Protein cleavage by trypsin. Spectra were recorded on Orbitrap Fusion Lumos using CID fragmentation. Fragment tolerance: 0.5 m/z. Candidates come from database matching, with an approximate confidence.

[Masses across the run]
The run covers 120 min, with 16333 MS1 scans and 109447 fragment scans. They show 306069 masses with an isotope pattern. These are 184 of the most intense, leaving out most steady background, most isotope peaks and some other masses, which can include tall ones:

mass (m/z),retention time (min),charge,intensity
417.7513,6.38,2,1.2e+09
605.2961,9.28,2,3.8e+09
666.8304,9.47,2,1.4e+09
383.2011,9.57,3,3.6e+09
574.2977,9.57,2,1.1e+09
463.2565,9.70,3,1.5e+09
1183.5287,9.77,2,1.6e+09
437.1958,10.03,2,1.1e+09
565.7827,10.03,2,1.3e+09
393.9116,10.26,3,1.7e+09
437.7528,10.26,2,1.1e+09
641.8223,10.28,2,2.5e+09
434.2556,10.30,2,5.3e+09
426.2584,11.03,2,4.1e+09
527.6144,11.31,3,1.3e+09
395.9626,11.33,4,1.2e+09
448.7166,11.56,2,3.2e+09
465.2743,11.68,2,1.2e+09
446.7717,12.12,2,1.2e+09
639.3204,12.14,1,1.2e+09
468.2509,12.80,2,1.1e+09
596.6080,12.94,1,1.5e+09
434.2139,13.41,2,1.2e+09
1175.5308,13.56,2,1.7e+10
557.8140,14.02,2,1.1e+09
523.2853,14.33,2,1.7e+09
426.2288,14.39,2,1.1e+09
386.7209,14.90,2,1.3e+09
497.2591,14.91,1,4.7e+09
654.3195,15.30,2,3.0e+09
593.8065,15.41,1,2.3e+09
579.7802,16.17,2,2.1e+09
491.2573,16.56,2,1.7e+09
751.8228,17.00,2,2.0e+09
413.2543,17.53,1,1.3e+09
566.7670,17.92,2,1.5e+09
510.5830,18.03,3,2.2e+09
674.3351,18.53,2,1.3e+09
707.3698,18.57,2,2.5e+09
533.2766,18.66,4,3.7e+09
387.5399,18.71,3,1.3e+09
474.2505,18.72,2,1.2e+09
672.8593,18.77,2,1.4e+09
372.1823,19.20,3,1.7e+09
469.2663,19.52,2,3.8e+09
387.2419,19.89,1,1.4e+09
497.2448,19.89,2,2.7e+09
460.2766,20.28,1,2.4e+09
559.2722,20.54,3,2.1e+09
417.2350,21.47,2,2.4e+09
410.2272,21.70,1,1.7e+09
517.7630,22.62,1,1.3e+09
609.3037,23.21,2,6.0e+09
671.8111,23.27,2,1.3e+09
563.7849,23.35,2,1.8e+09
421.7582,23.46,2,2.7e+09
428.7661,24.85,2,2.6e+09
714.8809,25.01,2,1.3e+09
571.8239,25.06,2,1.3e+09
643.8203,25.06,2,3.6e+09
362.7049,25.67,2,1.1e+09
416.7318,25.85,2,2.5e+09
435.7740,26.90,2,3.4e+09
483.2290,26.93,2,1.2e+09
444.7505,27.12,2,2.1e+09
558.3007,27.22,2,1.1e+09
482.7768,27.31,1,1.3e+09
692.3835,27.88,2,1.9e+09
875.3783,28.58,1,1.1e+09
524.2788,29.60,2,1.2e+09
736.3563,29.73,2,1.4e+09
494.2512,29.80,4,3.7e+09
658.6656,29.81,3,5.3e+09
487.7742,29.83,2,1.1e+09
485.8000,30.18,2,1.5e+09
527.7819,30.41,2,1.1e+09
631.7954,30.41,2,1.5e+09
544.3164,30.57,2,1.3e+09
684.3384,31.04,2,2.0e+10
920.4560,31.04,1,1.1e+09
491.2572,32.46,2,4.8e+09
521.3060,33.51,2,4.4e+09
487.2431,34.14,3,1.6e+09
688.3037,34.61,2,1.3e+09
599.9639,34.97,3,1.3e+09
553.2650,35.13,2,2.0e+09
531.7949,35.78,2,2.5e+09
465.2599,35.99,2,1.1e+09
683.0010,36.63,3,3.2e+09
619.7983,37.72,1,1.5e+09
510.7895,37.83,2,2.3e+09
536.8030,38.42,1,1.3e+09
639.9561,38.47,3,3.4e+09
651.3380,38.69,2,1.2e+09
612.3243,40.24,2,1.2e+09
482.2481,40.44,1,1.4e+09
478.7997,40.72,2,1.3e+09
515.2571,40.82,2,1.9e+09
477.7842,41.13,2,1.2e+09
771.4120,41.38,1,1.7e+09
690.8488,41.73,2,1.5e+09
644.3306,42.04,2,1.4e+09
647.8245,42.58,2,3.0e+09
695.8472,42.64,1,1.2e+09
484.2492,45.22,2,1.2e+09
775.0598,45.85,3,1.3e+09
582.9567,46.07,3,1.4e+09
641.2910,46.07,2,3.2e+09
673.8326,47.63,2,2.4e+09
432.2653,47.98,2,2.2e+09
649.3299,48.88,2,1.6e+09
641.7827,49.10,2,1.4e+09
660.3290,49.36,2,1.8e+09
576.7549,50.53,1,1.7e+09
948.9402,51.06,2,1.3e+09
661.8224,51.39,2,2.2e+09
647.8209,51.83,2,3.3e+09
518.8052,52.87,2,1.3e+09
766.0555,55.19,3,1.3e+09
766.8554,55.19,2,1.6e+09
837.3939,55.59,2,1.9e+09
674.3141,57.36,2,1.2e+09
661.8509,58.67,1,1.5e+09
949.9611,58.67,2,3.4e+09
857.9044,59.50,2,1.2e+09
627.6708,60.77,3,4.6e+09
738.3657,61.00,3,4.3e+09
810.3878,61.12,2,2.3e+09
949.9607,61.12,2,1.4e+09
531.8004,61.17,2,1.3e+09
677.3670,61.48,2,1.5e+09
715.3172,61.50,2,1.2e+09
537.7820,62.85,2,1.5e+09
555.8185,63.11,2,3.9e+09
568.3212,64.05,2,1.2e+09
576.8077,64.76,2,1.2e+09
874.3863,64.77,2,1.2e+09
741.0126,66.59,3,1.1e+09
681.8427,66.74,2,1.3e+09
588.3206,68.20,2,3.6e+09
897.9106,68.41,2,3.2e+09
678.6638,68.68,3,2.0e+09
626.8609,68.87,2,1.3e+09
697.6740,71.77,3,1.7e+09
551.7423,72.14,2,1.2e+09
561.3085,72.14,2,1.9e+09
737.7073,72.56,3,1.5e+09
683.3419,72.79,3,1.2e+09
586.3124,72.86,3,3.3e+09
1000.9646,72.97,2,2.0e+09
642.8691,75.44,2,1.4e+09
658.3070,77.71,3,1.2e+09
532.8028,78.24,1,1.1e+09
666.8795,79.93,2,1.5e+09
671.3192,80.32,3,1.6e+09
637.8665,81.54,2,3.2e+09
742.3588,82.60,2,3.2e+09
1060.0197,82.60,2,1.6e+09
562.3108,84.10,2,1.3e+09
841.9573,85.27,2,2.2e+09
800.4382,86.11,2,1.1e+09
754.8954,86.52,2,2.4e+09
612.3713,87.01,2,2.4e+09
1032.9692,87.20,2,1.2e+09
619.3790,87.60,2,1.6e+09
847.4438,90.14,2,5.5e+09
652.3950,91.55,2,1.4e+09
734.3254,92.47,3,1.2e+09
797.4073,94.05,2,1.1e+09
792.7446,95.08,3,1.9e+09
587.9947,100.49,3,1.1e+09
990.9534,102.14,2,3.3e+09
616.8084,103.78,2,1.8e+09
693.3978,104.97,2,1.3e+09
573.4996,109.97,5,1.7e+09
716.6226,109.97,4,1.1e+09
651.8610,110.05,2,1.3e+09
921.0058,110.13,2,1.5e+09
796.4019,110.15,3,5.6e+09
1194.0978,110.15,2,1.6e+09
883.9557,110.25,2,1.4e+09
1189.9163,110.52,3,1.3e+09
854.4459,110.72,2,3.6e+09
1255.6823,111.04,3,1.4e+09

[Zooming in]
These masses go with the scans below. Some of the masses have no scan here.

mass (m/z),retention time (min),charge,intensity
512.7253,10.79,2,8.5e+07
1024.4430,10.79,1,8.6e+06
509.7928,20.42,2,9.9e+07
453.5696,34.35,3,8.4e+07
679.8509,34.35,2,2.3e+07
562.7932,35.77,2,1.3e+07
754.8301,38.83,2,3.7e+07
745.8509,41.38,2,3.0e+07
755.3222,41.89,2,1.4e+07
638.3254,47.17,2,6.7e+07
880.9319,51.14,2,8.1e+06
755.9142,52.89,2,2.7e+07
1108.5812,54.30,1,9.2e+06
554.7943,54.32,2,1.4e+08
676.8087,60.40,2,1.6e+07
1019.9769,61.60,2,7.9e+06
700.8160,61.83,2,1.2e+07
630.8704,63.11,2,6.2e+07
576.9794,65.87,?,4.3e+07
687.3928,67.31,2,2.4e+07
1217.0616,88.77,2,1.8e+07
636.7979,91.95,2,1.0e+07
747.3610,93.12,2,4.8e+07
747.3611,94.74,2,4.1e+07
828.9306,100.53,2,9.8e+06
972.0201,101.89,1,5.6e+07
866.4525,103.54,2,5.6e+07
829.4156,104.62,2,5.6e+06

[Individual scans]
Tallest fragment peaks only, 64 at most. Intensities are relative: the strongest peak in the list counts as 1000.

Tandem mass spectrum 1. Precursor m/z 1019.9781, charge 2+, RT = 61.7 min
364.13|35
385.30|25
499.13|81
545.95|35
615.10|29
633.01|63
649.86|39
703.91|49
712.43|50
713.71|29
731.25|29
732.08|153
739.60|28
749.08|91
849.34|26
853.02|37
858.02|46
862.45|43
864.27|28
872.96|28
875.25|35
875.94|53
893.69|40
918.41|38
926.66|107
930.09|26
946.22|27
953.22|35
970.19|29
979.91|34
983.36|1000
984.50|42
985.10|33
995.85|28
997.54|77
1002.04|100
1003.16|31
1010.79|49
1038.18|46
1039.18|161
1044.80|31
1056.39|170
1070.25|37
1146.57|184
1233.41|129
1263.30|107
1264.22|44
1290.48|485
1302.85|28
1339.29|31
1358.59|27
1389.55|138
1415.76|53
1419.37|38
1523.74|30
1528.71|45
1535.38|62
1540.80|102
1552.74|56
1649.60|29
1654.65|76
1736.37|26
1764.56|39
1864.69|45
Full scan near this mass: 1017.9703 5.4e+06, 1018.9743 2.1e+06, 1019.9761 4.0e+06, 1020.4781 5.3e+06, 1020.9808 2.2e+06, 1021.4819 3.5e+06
Matches:
1. DAEGNYVGSYPSSNVNPLR, 99%
Ions assigned: y3 = 385.30 | y4 = 499.13 | b6-NH3 = 633.01 | y6 = 712.43 | b7-H2O = 731.25 | b7-NH3 = 732.08 | b7 = 749.08 | y16^2 = 862.45 | b9-H2O = 875.25 | y17^2 = 926.66 | y9 = 983.36 | y9 13C = 984.50 | b10-H2O = 1038.18 | b10-NH3 = 1039.18 | b10 = 1056.39 | y10 = 1146.57 | y11 = 1233.41 | y12 = 1290.48 | y13 = 1389.55 | b15 = 1540.80 | y14 = 1552.74 | y15-NH3 = 1649.60 | b16 = 1654.65 | b18 = 1864.69

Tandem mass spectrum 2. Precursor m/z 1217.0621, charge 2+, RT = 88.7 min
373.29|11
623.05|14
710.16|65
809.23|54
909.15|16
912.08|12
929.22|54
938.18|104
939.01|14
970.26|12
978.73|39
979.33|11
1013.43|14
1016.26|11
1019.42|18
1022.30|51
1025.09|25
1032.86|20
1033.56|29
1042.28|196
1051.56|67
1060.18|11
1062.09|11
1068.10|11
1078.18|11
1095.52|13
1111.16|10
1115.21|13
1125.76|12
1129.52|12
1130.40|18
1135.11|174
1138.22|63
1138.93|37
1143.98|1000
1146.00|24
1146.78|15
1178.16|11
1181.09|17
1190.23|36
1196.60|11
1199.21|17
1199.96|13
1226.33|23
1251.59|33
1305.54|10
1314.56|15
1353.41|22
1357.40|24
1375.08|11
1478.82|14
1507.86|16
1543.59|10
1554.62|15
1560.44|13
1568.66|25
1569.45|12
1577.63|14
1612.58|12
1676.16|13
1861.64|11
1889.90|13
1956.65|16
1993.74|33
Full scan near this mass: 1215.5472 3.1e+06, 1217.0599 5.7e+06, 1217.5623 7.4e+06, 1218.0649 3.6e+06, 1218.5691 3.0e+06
Matches: no confident match

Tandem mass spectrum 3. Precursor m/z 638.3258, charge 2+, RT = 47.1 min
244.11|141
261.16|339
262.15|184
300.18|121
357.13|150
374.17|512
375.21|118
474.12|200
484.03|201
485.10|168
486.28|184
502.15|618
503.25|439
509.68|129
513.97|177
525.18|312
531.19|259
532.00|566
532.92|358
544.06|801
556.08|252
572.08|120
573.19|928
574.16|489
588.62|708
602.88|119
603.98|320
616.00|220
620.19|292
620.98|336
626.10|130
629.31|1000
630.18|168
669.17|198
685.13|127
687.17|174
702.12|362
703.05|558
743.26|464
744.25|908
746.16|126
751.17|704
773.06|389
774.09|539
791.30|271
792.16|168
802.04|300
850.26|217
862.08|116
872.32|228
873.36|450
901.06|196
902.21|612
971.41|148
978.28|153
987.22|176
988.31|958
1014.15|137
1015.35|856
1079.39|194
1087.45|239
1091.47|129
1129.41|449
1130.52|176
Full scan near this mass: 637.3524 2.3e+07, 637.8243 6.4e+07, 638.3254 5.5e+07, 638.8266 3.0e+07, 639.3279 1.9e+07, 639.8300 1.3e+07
Matches:
1. GMVDEGLAQINK as its M+1 isotope, 40%
2. GMVDEGLAQIN[Deamidated]K, 35%
3. GMVDEGLAQ[Deamidated]INK, 20%
Ions assigned for the first candidate: y2 = 261.16 | y3-NH3 = 357.13 | y3 = 374.17 | y3 13C = 375.21 | y4 = 502.15 | b5-H2O = 513.97 | b5 = 532.00 | y5-NH3 = 556.08 | y5 = 573.19 | y6-NH3 = 669.17 | b7 = 702.12 | y7 = 743.26 | b8 = 773.06 | y8 = 872.32 | y9 = 987.22

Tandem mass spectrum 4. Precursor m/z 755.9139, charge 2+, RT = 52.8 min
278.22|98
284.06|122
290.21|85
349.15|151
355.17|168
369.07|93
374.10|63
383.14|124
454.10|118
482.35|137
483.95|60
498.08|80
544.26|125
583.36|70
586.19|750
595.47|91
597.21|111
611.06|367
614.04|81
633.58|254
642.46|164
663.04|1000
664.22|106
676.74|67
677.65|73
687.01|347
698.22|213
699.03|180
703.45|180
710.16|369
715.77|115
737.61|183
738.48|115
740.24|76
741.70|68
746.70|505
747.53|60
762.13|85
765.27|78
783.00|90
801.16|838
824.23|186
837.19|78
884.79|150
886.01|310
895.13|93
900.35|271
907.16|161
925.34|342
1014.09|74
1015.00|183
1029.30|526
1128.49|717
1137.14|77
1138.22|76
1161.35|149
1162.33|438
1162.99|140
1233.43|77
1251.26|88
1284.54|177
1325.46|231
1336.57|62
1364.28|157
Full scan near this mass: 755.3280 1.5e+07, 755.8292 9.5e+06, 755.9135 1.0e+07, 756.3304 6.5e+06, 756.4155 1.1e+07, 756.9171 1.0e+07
Matches:
1. IIGVVEVNTPDQAR, 99%
Ions assigned: b3 = 284.06 | a4 = 355.17 | y3 = 374.10 | b4 = 383.14 | a5 = 454.10 | b5 = 482.35 | a6 = 583.36 | y5 = 586.19 | b6 = 611.06 | y11^2 = 614.04 | y6 = 687.01 | b7 = 710.16 | p-H2O^2 = 746.70 | y7 = 801.16 | b8 = 824.23 | y8 = 900.35 | b9 = 925.34 | y9 = 1029.30 | y10 = 1128.49 | y12 = 1284.54 | b13 = 1336.57

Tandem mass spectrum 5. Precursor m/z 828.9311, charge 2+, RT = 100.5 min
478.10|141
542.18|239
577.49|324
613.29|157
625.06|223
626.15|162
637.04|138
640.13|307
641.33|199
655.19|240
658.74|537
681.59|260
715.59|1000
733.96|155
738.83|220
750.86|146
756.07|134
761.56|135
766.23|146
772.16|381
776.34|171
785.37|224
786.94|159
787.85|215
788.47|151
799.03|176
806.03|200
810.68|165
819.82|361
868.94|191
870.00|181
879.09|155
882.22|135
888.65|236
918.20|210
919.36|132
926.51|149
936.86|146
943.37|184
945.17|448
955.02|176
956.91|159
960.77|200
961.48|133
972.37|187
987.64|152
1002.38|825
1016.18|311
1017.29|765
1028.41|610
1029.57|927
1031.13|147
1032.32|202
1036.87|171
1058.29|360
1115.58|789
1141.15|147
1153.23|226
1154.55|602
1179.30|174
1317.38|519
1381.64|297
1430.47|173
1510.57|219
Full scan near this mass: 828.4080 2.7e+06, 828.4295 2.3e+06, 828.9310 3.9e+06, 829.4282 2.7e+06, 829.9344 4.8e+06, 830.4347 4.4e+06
Matches:
1. ILIYHFMLFSDEK as its M+1 isotope, 99%
Ions assigned: y4 = 478.10 | y9^2 = 577.49 | y5 = 625.06 | b5 = 640.13 | y10^2 = 658.74 | y11^2 = 715.59 | y12^2 = 772.16 | b7 = 918.20 | b7 13C = 919.36 | y8 = 1016.18 | y9 = 1153.23

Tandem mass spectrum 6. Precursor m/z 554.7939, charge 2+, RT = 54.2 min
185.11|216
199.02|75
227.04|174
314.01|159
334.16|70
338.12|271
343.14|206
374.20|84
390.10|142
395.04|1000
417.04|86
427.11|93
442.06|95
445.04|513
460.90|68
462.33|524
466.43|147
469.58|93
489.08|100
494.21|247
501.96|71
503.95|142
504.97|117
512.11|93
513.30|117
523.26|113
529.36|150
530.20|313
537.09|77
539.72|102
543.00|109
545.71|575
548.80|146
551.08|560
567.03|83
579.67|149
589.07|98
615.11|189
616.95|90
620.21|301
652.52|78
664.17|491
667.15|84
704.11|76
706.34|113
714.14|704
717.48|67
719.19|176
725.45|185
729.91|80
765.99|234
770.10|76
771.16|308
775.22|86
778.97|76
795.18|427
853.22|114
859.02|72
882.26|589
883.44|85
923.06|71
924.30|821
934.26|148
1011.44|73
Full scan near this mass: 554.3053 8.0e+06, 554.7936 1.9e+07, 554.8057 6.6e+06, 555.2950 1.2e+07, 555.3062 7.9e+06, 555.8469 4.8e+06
Matches:
1. ALEMIGVGYR, 99%
Ions assigned: b2 = 185.11 | b3 = 314.01 | y2 = 338.12 | y3 = 395.04 | a4 = 417.04 | b4-H2O = 427.11 | b4 = 445.04 | y4 = 494.21 | p-H2O^2 = 545.71 | y5 = 551.08 | b6 = 615.11 | y6 = 664.17 | b7 = 714.14 | b8 = 771.16 | y7 = 795.18 | y8 = 924.30 | b9 = 934.26

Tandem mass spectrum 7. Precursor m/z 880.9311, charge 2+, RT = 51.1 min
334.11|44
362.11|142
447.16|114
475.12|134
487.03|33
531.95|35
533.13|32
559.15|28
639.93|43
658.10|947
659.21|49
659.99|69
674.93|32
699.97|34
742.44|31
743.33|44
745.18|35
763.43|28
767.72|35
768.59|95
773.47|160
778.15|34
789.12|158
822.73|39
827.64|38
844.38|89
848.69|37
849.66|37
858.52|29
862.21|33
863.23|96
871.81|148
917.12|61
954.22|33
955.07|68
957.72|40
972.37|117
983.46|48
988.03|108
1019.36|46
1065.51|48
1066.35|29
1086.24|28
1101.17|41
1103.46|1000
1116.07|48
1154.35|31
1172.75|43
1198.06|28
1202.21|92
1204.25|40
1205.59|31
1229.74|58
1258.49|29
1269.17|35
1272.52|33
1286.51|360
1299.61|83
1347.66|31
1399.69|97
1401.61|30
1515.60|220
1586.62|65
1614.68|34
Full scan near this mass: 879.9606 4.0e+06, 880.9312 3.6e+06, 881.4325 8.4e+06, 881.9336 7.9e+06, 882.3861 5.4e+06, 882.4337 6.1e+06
Matches:
1. [Gln->pyro-Glu]-QLHIGQEQADPVTDAR, 99%
Ions assigned: a3 = 334.11 | b3 = 362.11 | a4 = 447.16 | b4 = 475.12 | y6 = 658.10 | y6 13C = 659.21 | y14^2 = 768.59 | y7 = 773.47 | b7 = 789.12 | y8 = 844.38 | p-H2O^2 = 871.81 | y9-H2O = 954.22 | y9 = 972.37 | b10-NH3 = 1086.24 | b10 = 1103.46 | y12 = 1286.51 | b12 = 1299.61 | y13 = 1399.69 | b14 = 1515.60 | b15 = 1586.62

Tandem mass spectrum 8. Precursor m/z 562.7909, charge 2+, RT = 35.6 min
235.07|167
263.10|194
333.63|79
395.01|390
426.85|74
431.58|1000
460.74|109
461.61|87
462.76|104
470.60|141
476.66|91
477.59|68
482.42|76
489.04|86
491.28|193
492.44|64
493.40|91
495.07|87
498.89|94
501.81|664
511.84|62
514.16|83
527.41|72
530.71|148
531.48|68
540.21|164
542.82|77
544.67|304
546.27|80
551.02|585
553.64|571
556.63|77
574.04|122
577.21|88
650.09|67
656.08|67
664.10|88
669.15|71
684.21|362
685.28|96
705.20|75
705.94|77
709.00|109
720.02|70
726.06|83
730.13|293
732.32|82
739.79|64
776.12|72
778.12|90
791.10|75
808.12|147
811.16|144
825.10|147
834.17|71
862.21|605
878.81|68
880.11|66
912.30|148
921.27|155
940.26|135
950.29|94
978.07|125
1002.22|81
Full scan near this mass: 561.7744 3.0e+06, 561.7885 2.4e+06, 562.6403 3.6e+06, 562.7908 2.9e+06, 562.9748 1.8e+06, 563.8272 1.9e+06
Relative to scan 6, the neutral mass is about 15.99 Da heavier. Recurring here: that scan's y3, y5 and y6. Shifted by that mass: that scan's b7 to 730.13, b9 to 950.29, y7 to 811.16, y8 to 940.26.
Matches:
1. ALEM[Oxidation]IGVGYR, 98%
Ions assigned: y3 = 395.01 | y8^2 = 470.60 | y5 = 551.02 | p-H2O^2 = 553.64 | b5 = 574.04 | y6 = 664.10 | b7 = 730.13 | y7 = 811.16 | y8 = 940.26 | b9 = 950.29

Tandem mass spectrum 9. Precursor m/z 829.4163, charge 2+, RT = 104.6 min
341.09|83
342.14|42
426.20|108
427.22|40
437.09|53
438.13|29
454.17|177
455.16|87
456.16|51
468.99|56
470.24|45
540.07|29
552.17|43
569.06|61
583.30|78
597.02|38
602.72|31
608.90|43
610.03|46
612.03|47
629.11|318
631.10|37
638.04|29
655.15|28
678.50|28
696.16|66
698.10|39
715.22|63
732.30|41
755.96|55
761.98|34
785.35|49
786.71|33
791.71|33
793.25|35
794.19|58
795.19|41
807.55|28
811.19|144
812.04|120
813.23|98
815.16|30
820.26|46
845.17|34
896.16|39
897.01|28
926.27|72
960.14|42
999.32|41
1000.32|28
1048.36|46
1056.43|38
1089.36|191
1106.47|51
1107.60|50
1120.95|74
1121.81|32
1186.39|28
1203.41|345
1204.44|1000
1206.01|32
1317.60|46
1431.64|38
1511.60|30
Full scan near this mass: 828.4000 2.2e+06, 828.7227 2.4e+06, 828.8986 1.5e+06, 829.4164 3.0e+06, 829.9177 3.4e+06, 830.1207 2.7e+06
Matches:
1. NLDLIYLDTGAMYR, 98%
Ions assigned: b4 = 456.16 | y3 = 468.99 | y4 = 540.07 | b5-NH3 = 552.17 | b5 = 569.06 | y5 = 597.02 | y6 = 698.10 | b6-NH3 = 715.22 | b6 = 732.30 | y7 = 813.23 | p-H2O^2 = 820.26 | y8 = 926.27 | y9 = 1089.36

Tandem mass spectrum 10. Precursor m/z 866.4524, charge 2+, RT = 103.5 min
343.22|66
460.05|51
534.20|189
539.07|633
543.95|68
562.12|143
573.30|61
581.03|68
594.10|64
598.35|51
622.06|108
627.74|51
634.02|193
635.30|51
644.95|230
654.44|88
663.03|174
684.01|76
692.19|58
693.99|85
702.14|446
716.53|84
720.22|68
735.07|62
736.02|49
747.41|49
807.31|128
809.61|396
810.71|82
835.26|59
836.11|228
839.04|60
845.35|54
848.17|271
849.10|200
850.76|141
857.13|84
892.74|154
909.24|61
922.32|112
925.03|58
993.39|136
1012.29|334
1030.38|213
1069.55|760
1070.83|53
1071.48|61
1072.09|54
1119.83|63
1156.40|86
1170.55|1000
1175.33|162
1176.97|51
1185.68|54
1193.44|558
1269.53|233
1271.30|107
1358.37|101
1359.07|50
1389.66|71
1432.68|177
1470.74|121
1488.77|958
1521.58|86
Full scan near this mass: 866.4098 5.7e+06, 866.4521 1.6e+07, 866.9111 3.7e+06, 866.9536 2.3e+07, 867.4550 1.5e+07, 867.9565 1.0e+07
Matches:
1. EGIYVTGFYYPVVPK, 99%
Ions assigned: y3 = 343.22 | a5 = 534.20 | y5 = 539.07 | b5 = 562.12 | b6 = 663.03 | a7 = 692.19 | y6 = 702.14 | b7 = 720.22 | p-H2O^2 = 857.13 | y8 = 1012.29 | b9 = 1030.38 | y9 = 1069.55 | y10 = 1170.55 | b10-H2O = 1175.33 | b10 = 1193.44 | y11 = 1269.53 | b12 = 1389.66 | y12 = 1432.68 | b13-H2O = 1470.74 | b13 = 1488.77

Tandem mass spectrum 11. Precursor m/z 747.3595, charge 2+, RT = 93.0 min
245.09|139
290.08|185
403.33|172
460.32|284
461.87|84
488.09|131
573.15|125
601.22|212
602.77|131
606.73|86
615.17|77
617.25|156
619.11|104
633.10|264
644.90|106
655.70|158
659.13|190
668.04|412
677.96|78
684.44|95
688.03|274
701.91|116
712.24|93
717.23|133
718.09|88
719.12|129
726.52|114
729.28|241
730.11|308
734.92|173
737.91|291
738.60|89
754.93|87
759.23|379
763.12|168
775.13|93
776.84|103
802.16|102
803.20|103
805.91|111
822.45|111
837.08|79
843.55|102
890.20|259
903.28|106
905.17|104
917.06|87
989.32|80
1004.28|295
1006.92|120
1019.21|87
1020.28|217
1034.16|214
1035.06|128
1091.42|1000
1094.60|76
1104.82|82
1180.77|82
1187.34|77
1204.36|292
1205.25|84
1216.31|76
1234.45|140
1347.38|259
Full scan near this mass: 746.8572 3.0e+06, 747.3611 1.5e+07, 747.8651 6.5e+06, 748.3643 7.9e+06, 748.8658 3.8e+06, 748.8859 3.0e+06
Matches:
1. SAMLSNMAC[Nethylmaleimide]SLIK, 99%
Ions assigned: b3 = 290.08 | y4 = 460.32 | y10^2 = 602.77 | y11^2 = 668.04 | y5 = 688.03 | b7-H2O = 717.23 | y6 = 759.23 | y7 = 890.20 | y8 = 1004.28 | b9 = 1034.16 | b9 13C = 1035.06 | y9 = 1091.42 | y10-NH3 = 1187.34 | y10 = 1204.36 | y10 13C = 1205.25 | b11-H2O = 1216.31 | b11 = 1234.45 | b12 = 1347.38

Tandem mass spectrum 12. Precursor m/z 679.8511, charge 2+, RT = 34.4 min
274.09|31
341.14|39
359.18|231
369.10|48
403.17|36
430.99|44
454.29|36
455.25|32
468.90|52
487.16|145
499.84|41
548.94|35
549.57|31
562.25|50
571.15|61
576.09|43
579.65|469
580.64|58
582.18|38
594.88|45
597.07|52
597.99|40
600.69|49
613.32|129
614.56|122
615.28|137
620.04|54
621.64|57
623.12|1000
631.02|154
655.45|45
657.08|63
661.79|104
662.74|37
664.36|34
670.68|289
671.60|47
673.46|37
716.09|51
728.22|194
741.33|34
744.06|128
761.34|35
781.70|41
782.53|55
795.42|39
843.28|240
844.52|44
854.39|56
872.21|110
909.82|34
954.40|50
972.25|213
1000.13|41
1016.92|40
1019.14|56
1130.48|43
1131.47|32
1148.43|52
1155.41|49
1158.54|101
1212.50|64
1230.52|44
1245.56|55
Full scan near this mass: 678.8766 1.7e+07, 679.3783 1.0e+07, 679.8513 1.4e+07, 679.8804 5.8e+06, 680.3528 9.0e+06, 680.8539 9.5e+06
Matches:
1. ISWEDIQKPDK, 99%
Ions assigned: y3-H2O = 341.14 | y3 or a3 = 359.18 | b3-H2O = 369.10 | y4 = 487.16 | y9^2 = 579.65 | y5 = 615.28 | y10^2 = 623.12 | b5 = 631.02 | p-H2O^2 = 670.68 | y6 = 728.22 | b6 = 744.06 | y7 = 843.28 | b7-H2O = 854.39 | b7 = 872.21 | y8-H2O = 954.40 | y8 = 972.25 | y9 = 1158.54 | b10 = 1212.50 | y10 = 1245.56

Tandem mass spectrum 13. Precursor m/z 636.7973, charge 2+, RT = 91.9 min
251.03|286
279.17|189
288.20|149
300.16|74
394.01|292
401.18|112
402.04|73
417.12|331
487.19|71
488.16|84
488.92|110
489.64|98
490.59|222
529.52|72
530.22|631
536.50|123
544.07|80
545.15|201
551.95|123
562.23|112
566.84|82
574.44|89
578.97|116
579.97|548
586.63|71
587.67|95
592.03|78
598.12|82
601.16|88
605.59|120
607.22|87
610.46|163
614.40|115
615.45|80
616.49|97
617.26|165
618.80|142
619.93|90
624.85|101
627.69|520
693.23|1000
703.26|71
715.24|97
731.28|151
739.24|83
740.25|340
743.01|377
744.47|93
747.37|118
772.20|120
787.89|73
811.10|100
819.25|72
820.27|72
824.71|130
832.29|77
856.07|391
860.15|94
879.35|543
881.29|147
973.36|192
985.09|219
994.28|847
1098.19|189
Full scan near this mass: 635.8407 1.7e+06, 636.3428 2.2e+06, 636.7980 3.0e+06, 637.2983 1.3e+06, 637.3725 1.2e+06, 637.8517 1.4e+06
Matches:
1. DYDWYLELR, 99%
Ions assigned: a2 = 251.03 | b2 = 279.17 | y2 = 288.20 | b3 = 394.01 | y3 = 417.12 | y4 = 530.22 | b4 = 579.97 | p-H2O^2 = 627.69 | y5 = 693.23 | b5 = 743.01 | b6 = 856.07 | y6 = 879.35 | b7 = 985.09 | y7 = 994.28 | b8 = 1098.19

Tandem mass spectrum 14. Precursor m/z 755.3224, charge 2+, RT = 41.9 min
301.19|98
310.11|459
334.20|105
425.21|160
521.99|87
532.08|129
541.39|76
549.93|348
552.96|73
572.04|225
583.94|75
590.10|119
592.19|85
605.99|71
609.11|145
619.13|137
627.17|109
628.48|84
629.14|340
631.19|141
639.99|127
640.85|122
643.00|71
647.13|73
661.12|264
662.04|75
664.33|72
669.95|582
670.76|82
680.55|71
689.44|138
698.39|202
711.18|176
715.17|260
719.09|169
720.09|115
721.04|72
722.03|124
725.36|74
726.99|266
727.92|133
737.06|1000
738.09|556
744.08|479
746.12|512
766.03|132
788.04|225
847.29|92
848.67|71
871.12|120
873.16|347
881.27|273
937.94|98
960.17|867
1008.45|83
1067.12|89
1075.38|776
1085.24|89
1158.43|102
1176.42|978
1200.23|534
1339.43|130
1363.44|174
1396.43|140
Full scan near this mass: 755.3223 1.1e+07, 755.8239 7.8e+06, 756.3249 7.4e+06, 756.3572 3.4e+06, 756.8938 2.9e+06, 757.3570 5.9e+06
Matches:
1. IGYTDSEN[Deamidated]GFDYK, 99%
Ions assigned: y2 = 310.11 | b3 = 334.20 | y3 = 425.21 | a5 = 521.99 | b5-H2O = 532.08 | b5 = 549.93 | y4 = 572.04 | b6-H2O = 619.13 | y5 = 629.14 | y11^2 = 669.95 | y6 = 744.08 | p-H2O^2 = 746.12 | b7 = 766.03 | y7 = 873.16 | b8 = 881.27 | y8 = 960.17 | y9 = 1075.38 | b10 = 1085.24 | y10 = 1176.42 | b11 = 1200.23 | y11 = 1339.43 | b12 = 1363.44 | y12 = 1396.43

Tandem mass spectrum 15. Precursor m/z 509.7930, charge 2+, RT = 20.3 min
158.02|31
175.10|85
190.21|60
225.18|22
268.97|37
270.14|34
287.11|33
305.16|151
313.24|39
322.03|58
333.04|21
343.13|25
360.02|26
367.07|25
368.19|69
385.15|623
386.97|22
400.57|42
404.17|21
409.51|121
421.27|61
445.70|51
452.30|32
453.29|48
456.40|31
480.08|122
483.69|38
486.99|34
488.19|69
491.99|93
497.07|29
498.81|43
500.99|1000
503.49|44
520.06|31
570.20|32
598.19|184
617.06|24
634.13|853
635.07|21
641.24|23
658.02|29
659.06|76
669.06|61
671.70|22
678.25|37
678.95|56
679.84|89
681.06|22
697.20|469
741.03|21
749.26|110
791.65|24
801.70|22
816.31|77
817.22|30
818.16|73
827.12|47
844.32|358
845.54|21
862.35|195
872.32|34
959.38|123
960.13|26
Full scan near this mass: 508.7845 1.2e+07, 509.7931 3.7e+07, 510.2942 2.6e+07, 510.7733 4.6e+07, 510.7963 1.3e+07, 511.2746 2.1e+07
Matches:
1. RLDNVVFR, 99%
Ions assigned: y1-NH3 = 158.02 | y1 = 175.10 | y2-NH3 = 305.16 | y2 = 322.03 | b3-H2O = 367.07 | b3-NH3 = 368.19 | b3 = 385.15 | y3-NH3 = 404.17 | y3 = 421.27 | p-H2O^2 = 500.99 | a5 = 570.20 | b5 = 598.19 | y5 = 634.13 | y5 13C = 635.07 | b6 = 697.20 | y6 = 749.26 | a7 = 816.31 | b7 = 844.32 | y7 = 862.35

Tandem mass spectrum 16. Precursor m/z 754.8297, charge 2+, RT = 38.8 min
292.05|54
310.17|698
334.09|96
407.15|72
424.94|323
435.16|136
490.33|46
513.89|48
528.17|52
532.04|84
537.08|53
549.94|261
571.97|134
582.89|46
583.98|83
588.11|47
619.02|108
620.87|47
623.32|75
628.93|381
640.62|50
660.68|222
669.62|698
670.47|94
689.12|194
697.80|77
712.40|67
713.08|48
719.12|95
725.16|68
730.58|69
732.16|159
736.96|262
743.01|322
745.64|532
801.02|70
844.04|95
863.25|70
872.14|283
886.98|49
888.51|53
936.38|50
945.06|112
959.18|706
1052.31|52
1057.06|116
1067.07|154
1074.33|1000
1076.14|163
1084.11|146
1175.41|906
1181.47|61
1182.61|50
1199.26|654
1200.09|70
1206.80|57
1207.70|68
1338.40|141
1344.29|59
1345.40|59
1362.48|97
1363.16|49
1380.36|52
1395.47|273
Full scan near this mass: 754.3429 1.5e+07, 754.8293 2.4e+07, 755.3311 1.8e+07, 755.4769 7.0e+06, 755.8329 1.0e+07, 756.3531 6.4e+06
Against scan 14, this peptide measures about 0.99 Da lighter. Shared peaks include that scan's b3, b5, y2, y3, y4, y5 and y11^2.
Matches:
1. IGYTDSENGFDYK, 99%
Ions assigned: y2-H2O = 292.05 | y2 = 310.17 | b3 = 334.09 | y3 = 424.94 | b4 = 435.16 | b5-H2O = 532.04 | b5 = 549.94 | y4 = 571.97 | y10^2 = 588.11 | b6-H2O = 619.02 | y5 = 628.93 | y11-H2O^2 = 660.68 | y11^2 = 669.62 | y12-H2O^2 = 689.12 | y6-H2O = 725.16 | y6 = 743.01 | p-H2O^2 = 745.64 | b8-NH3 = 863.25 | y7 = 872.14 | y8 = 959.18 | y9-NH3 = 1057.06 | b10-NH3 = 1067.07 | y9 = 1074.33 | b10 = 1084.11 | y10 = 1175.41 | b11 = 1199.26 | b11 13C = 1200.09 | y11 = 1338.40 | b12-H2O = 1344.29 | b12-NH3 = 1345.40 | b12 = 1362.48 | y12 = 1395.47

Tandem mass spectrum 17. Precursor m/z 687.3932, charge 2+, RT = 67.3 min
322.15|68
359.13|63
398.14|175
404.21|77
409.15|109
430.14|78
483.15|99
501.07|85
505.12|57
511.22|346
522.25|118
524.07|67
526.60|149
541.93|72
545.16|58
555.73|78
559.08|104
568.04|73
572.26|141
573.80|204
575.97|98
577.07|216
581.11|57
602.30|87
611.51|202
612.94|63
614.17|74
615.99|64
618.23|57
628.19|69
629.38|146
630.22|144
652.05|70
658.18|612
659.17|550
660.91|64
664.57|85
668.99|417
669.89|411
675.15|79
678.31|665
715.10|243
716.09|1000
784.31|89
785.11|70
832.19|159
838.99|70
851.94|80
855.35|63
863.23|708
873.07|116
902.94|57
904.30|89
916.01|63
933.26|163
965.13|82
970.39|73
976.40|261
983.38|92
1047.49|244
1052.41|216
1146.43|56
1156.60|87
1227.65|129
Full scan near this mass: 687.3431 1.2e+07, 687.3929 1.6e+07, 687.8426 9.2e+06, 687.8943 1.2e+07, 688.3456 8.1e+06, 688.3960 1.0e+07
Matches:
1. AGVVAIFGPGTSVAK, 99%
Ions assigned: b5 = 398.14 | y4 = 404.21 | a6 = 483.15 | y5 = 505.12 | b6 = 511.22 | y11^2 = 524.07 | y6-NH3 = 545.16 | y12^2 = 573.80 | b7 = 658.18 | y7 = 659.17 | p-H2O^2 = 678.31 | b8 = 715.10 | y8 = 716.09 | a9 = 784.31 | y9 = 863.23 | b11 = 970.39 | y10 = 976.40 | y11 = 1047.49 | y12 = 1146.43 | b13 = 1156.60 | b14 or y13-H2O = 1227.65

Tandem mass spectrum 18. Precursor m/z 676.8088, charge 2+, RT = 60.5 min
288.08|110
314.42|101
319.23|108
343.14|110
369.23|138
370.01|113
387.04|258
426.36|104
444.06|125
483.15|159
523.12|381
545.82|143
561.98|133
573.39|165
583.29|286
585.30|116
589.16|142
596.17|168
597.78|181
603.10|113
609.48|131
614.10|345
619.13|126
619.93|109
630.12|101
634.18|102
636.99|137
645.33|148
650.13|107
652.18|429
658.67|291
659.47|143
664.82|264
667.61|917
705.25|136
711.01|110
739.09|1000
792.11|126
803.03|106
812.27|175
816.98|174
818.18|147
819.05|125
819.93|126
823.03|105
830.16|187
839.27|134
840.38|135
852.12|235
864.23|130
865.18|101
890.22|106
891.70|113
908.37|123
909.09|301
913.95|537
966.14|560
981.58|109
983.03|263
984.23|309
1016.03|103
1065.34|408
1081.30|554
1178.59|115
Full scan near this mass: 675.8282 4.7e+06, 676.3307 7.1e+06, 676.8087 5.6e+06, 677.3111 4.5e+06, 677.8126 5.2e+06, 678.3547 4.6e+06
Matches:
1. TGLDGGLSEGFYH, 99%
Ions assigned: b4 = 387.04 | b5 = 444.06 | y4 = 523.12 | b7-H2O = 596.17 | y11^2 = 597.78 | b7 = 614.10 | y5 = 652.18 | p-H2O^2 = 667.61 | y6 = 739.09 | b9-H2O = 812.27 | b9 = 830.16 | y7 = 852.12 | y8 = 909.09 | y9 = 966.14 | y10 = 1081.30

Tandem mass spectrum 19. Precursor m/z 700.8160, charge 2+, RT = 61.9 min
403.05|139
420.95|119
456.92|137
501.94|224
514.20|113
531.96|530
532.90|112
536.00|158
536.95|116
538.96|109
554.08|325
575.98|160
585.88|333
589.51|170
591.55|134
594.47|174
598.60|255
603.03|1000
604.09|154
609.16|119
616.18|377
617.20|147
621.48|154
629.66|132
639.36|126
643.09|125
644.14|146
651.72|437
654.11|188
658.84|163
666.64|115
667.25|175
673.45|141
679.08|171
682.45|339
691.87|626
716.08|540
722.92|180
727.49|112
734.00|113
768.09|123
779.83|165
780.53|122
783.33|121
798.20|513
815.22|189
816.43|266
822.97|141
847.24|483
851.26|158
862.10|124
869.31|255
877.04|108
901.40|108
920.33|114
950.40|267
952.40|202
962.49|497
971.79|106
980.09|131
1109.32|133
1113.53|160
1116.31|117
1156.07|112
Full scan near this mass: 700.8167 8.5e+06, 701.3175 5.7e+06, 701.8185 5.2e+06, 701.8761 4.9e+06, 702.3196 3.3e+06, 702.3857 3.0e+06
Matches:
1. FGSFDMLAENNR, 99%
Ions assigned: y3 = 403.05 | b4-H2O = 420.95 | y4 = 531.96 | y4 13C = 532.90 | b5-H2O = 536.00 | b5 = 554.08 | y5 = 603.03 | y5 13C = 604.09 | p-H2O^2 = 691.87 | y6 = 716.08 | b7 = 798.20 | y7 = 847.24 | b8-H2O = 851.26 | b8 = 869.31 | y8 = 962.49 | y9 = 1109.32

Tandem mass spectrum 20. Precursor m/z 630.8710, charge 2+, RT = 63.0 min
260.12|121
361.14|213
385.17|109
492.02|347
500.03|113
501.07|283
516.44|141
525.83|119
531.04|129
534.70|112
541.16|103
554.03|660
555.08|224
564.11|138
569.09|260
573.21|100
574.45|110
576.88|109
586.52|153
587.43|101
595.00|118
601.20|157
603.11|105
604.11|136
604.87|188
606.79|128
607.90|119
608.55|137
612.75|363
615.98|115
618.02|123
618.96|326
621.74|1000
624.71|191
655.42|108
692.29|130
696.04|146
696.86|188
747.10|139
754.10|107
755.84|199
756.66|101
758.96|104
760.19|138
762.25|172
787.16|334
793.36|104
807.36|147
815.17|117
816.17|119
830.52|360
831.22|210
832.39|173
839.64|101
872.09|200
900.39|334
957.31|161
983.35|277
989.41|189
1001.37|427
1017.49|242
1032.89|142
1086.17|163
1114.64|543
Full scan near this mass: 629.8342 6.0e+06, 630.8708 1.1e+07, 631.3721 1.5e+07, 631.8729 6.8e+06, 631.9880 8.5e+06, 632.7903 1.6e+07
Matches:
1. RDLAISMITLK, 99%
Ions assigned: y2 = 260.12 | y3 = 361.14 | b3 = 385.17 | b5 = 569.09 | p-H2O^2 = 621.74 | y6 = 692.29 | b7 = 787.16 | b8 = 900.39 | b9-H2O = 983.35 | y9 = 989.41 | b9 = 1001.37 | b10 = 1114.64

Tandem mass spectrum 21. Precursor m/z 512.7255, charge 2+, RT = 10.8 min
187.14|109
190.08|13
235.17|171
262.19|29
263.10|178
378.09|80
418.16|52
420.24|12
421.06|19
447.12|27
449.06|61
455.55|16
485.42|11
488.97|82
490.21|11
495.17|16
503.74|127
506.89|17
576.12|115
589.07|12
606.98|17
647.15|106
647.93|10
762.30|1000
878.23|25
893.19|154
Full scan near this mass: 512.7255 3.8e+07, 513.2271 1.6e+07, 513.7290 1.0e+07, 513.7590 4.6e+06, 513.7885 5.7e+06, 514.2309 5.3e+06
Matches:
1. MMDASAGVDK, 99%
Ions assigned: a2 = 235.17 | y2 = 262.19 | b2 = 263.10 | b3 = 378.09 | y4 = 418.16 | y9^2 = 447.12 | b4 = 449.06 | y5 = 488.97 | p-H2O^2 = 503.74 | y6 = 576.12 | y7 = 647.15 | y8 = 762.30 | b9 = 878.23 | y9 = 893.19

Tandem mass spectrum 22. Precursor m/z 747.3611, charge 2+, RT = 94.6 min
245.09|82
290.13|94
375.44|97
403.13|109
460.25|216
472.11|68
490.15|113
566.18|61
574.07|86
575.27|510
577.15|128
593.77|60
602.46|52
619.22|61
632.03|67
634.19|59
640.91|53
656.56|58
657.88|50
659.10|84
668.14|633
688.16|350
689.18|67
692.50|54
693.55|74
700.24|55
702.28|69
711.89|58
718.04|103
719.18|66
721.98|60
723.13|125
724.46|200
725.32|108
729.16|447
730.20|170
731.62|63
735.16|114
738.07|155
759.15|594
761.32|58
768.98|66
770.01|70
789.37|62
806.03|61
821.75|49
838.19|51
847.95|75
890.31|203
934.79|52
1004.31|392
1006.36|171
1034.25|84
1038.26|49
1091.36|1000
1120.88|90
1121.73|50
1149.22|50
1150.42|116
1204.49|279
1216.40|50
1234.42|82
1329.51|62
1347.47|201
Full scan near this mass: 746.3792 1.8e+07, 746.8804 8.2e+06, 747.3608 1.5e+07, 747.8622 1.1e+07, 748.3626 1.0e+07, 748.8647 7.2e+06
The same precursor as scan 11, but 2 min later. The peaks in common include that scan's y4, y5, y6, y7, y8, y9, y10 and y11^2.
Matches:
1. SAMLSNMAC[Nethylmaleimide]SLIK, 99%
Ions assigned: b3 = 290.13 | b4 = 403.13 | y4 = 460.25 | b5-H2O = 472.11 | b5 = 490.15 | y11^2 = 668.14 | y5 = 688.16 | y5 13C = 689.18 | b7 = 735.16 | p-H2O^2 = 738.07 | y6 = 759.15 | y7 = 890.31 | y8 = 1004.31 | b9 = 1034.25 | y9 = 1091.36 | y10 = 1204.49 | b11-H2O = 1216.40 | b11 = 1234.42 | b12-H2O = 1329.51 | b12 = 1347.47

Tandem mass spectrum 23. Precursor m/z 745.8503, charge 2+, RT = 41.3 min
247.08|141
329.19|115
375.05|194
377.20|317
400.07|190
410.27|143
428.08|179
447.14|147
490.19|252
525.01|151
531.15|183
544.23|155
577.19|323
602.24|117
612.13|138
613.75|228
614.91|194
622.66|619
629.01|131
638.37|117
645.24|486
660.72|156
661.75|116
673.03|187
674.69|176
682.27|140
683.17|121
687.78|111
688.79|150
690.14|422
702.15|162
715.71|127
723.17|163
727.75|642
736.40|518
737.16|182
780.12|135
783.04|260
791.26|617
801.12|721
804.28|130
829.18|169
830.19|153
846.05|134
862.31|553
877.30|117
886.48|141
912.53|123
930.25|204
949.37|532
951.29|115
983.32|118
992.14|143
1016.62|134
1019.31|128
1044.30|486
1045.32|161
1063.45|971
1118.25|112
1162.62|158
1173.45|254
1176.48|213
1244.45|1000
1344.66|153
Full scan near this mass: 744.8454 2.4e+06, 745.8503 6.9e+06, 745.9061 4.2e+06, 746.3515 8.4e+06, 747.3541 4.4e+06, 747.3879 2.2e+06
Matches:
1. FVAENEGVNGVC[Nethylmaleimide]K, 99%
Ions assigned: b2 = 247.08 | y2 = 375.05 | b4 = 447.14 | y4 = 531.15 | b5-NH3 = 544.23 | y11^2 = 622.66 | y5 = 645.24 | b6 = 690.14 | p-H2O^2 = 736.40 | y7 = 801.12 | b8-NH3 = 829.18 | y8 = 930.25 | y9 = 1044.30 | y9 13C = 1045.32 | y10 = 1173.45 | y11 = 1244.45

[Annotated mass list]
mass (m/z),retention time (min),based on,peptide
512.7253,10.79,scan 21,MMDASAGVDK
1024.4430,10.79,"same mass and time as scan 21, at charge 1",MMDASAGVDK
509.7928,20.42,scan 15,RLDNVVFR
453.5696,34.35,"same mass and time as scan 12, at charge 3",ISWEDIQKPDK
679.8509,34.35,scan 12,ISWEDIQKPDK
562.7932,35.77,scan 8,ALEM[Oxidation]IGVGYR
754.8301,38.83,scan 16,IGYTDSENGFDYK
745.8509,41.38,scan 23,FVAENEGVNGVC[Nethylmaleimide]K
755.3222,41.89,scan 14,IGYTDSEN[Deamidated]GFDYK
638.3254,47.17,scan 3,GMVDEGLAQINK as its M+1 isotope (uncertain)
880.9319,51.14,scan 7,[Gln->pyro-Glu]-QLHIGQEQADPVTDAR
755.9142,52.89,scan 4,IIGVVEVNTPDQAR
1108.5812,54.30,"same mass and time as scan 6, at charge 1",ALEMIGVGYR
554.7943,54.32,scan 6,ALEMIGVGYR
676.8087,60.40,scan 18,TGLDGGLSEGFYH
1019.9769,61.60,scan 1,DAEGNYVGSYPSSNVNPLR
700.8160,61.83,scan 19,FGSFDMLAENNR
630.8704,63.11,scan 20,RDLAISMITLK
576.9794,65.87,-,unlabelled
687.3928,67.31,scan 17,AGVVAIFGPGTSVAK
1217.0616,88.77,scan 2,unlabelled
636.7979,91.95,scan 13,DYDWYLELR
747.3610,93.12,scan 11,SAMLSNMAC[Nethylmaleimide]SLIK
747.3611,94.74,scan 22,SAMLSNMAC[Nethylmaleimide]SLIK
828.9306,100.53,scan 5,ILIYHFMLFSDEK as its M+1 isotope
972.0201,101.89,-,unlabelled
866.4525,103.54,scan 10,EGIYVTGFYYPVVPK
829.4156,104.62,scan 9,NLDLIYLDTGAMYR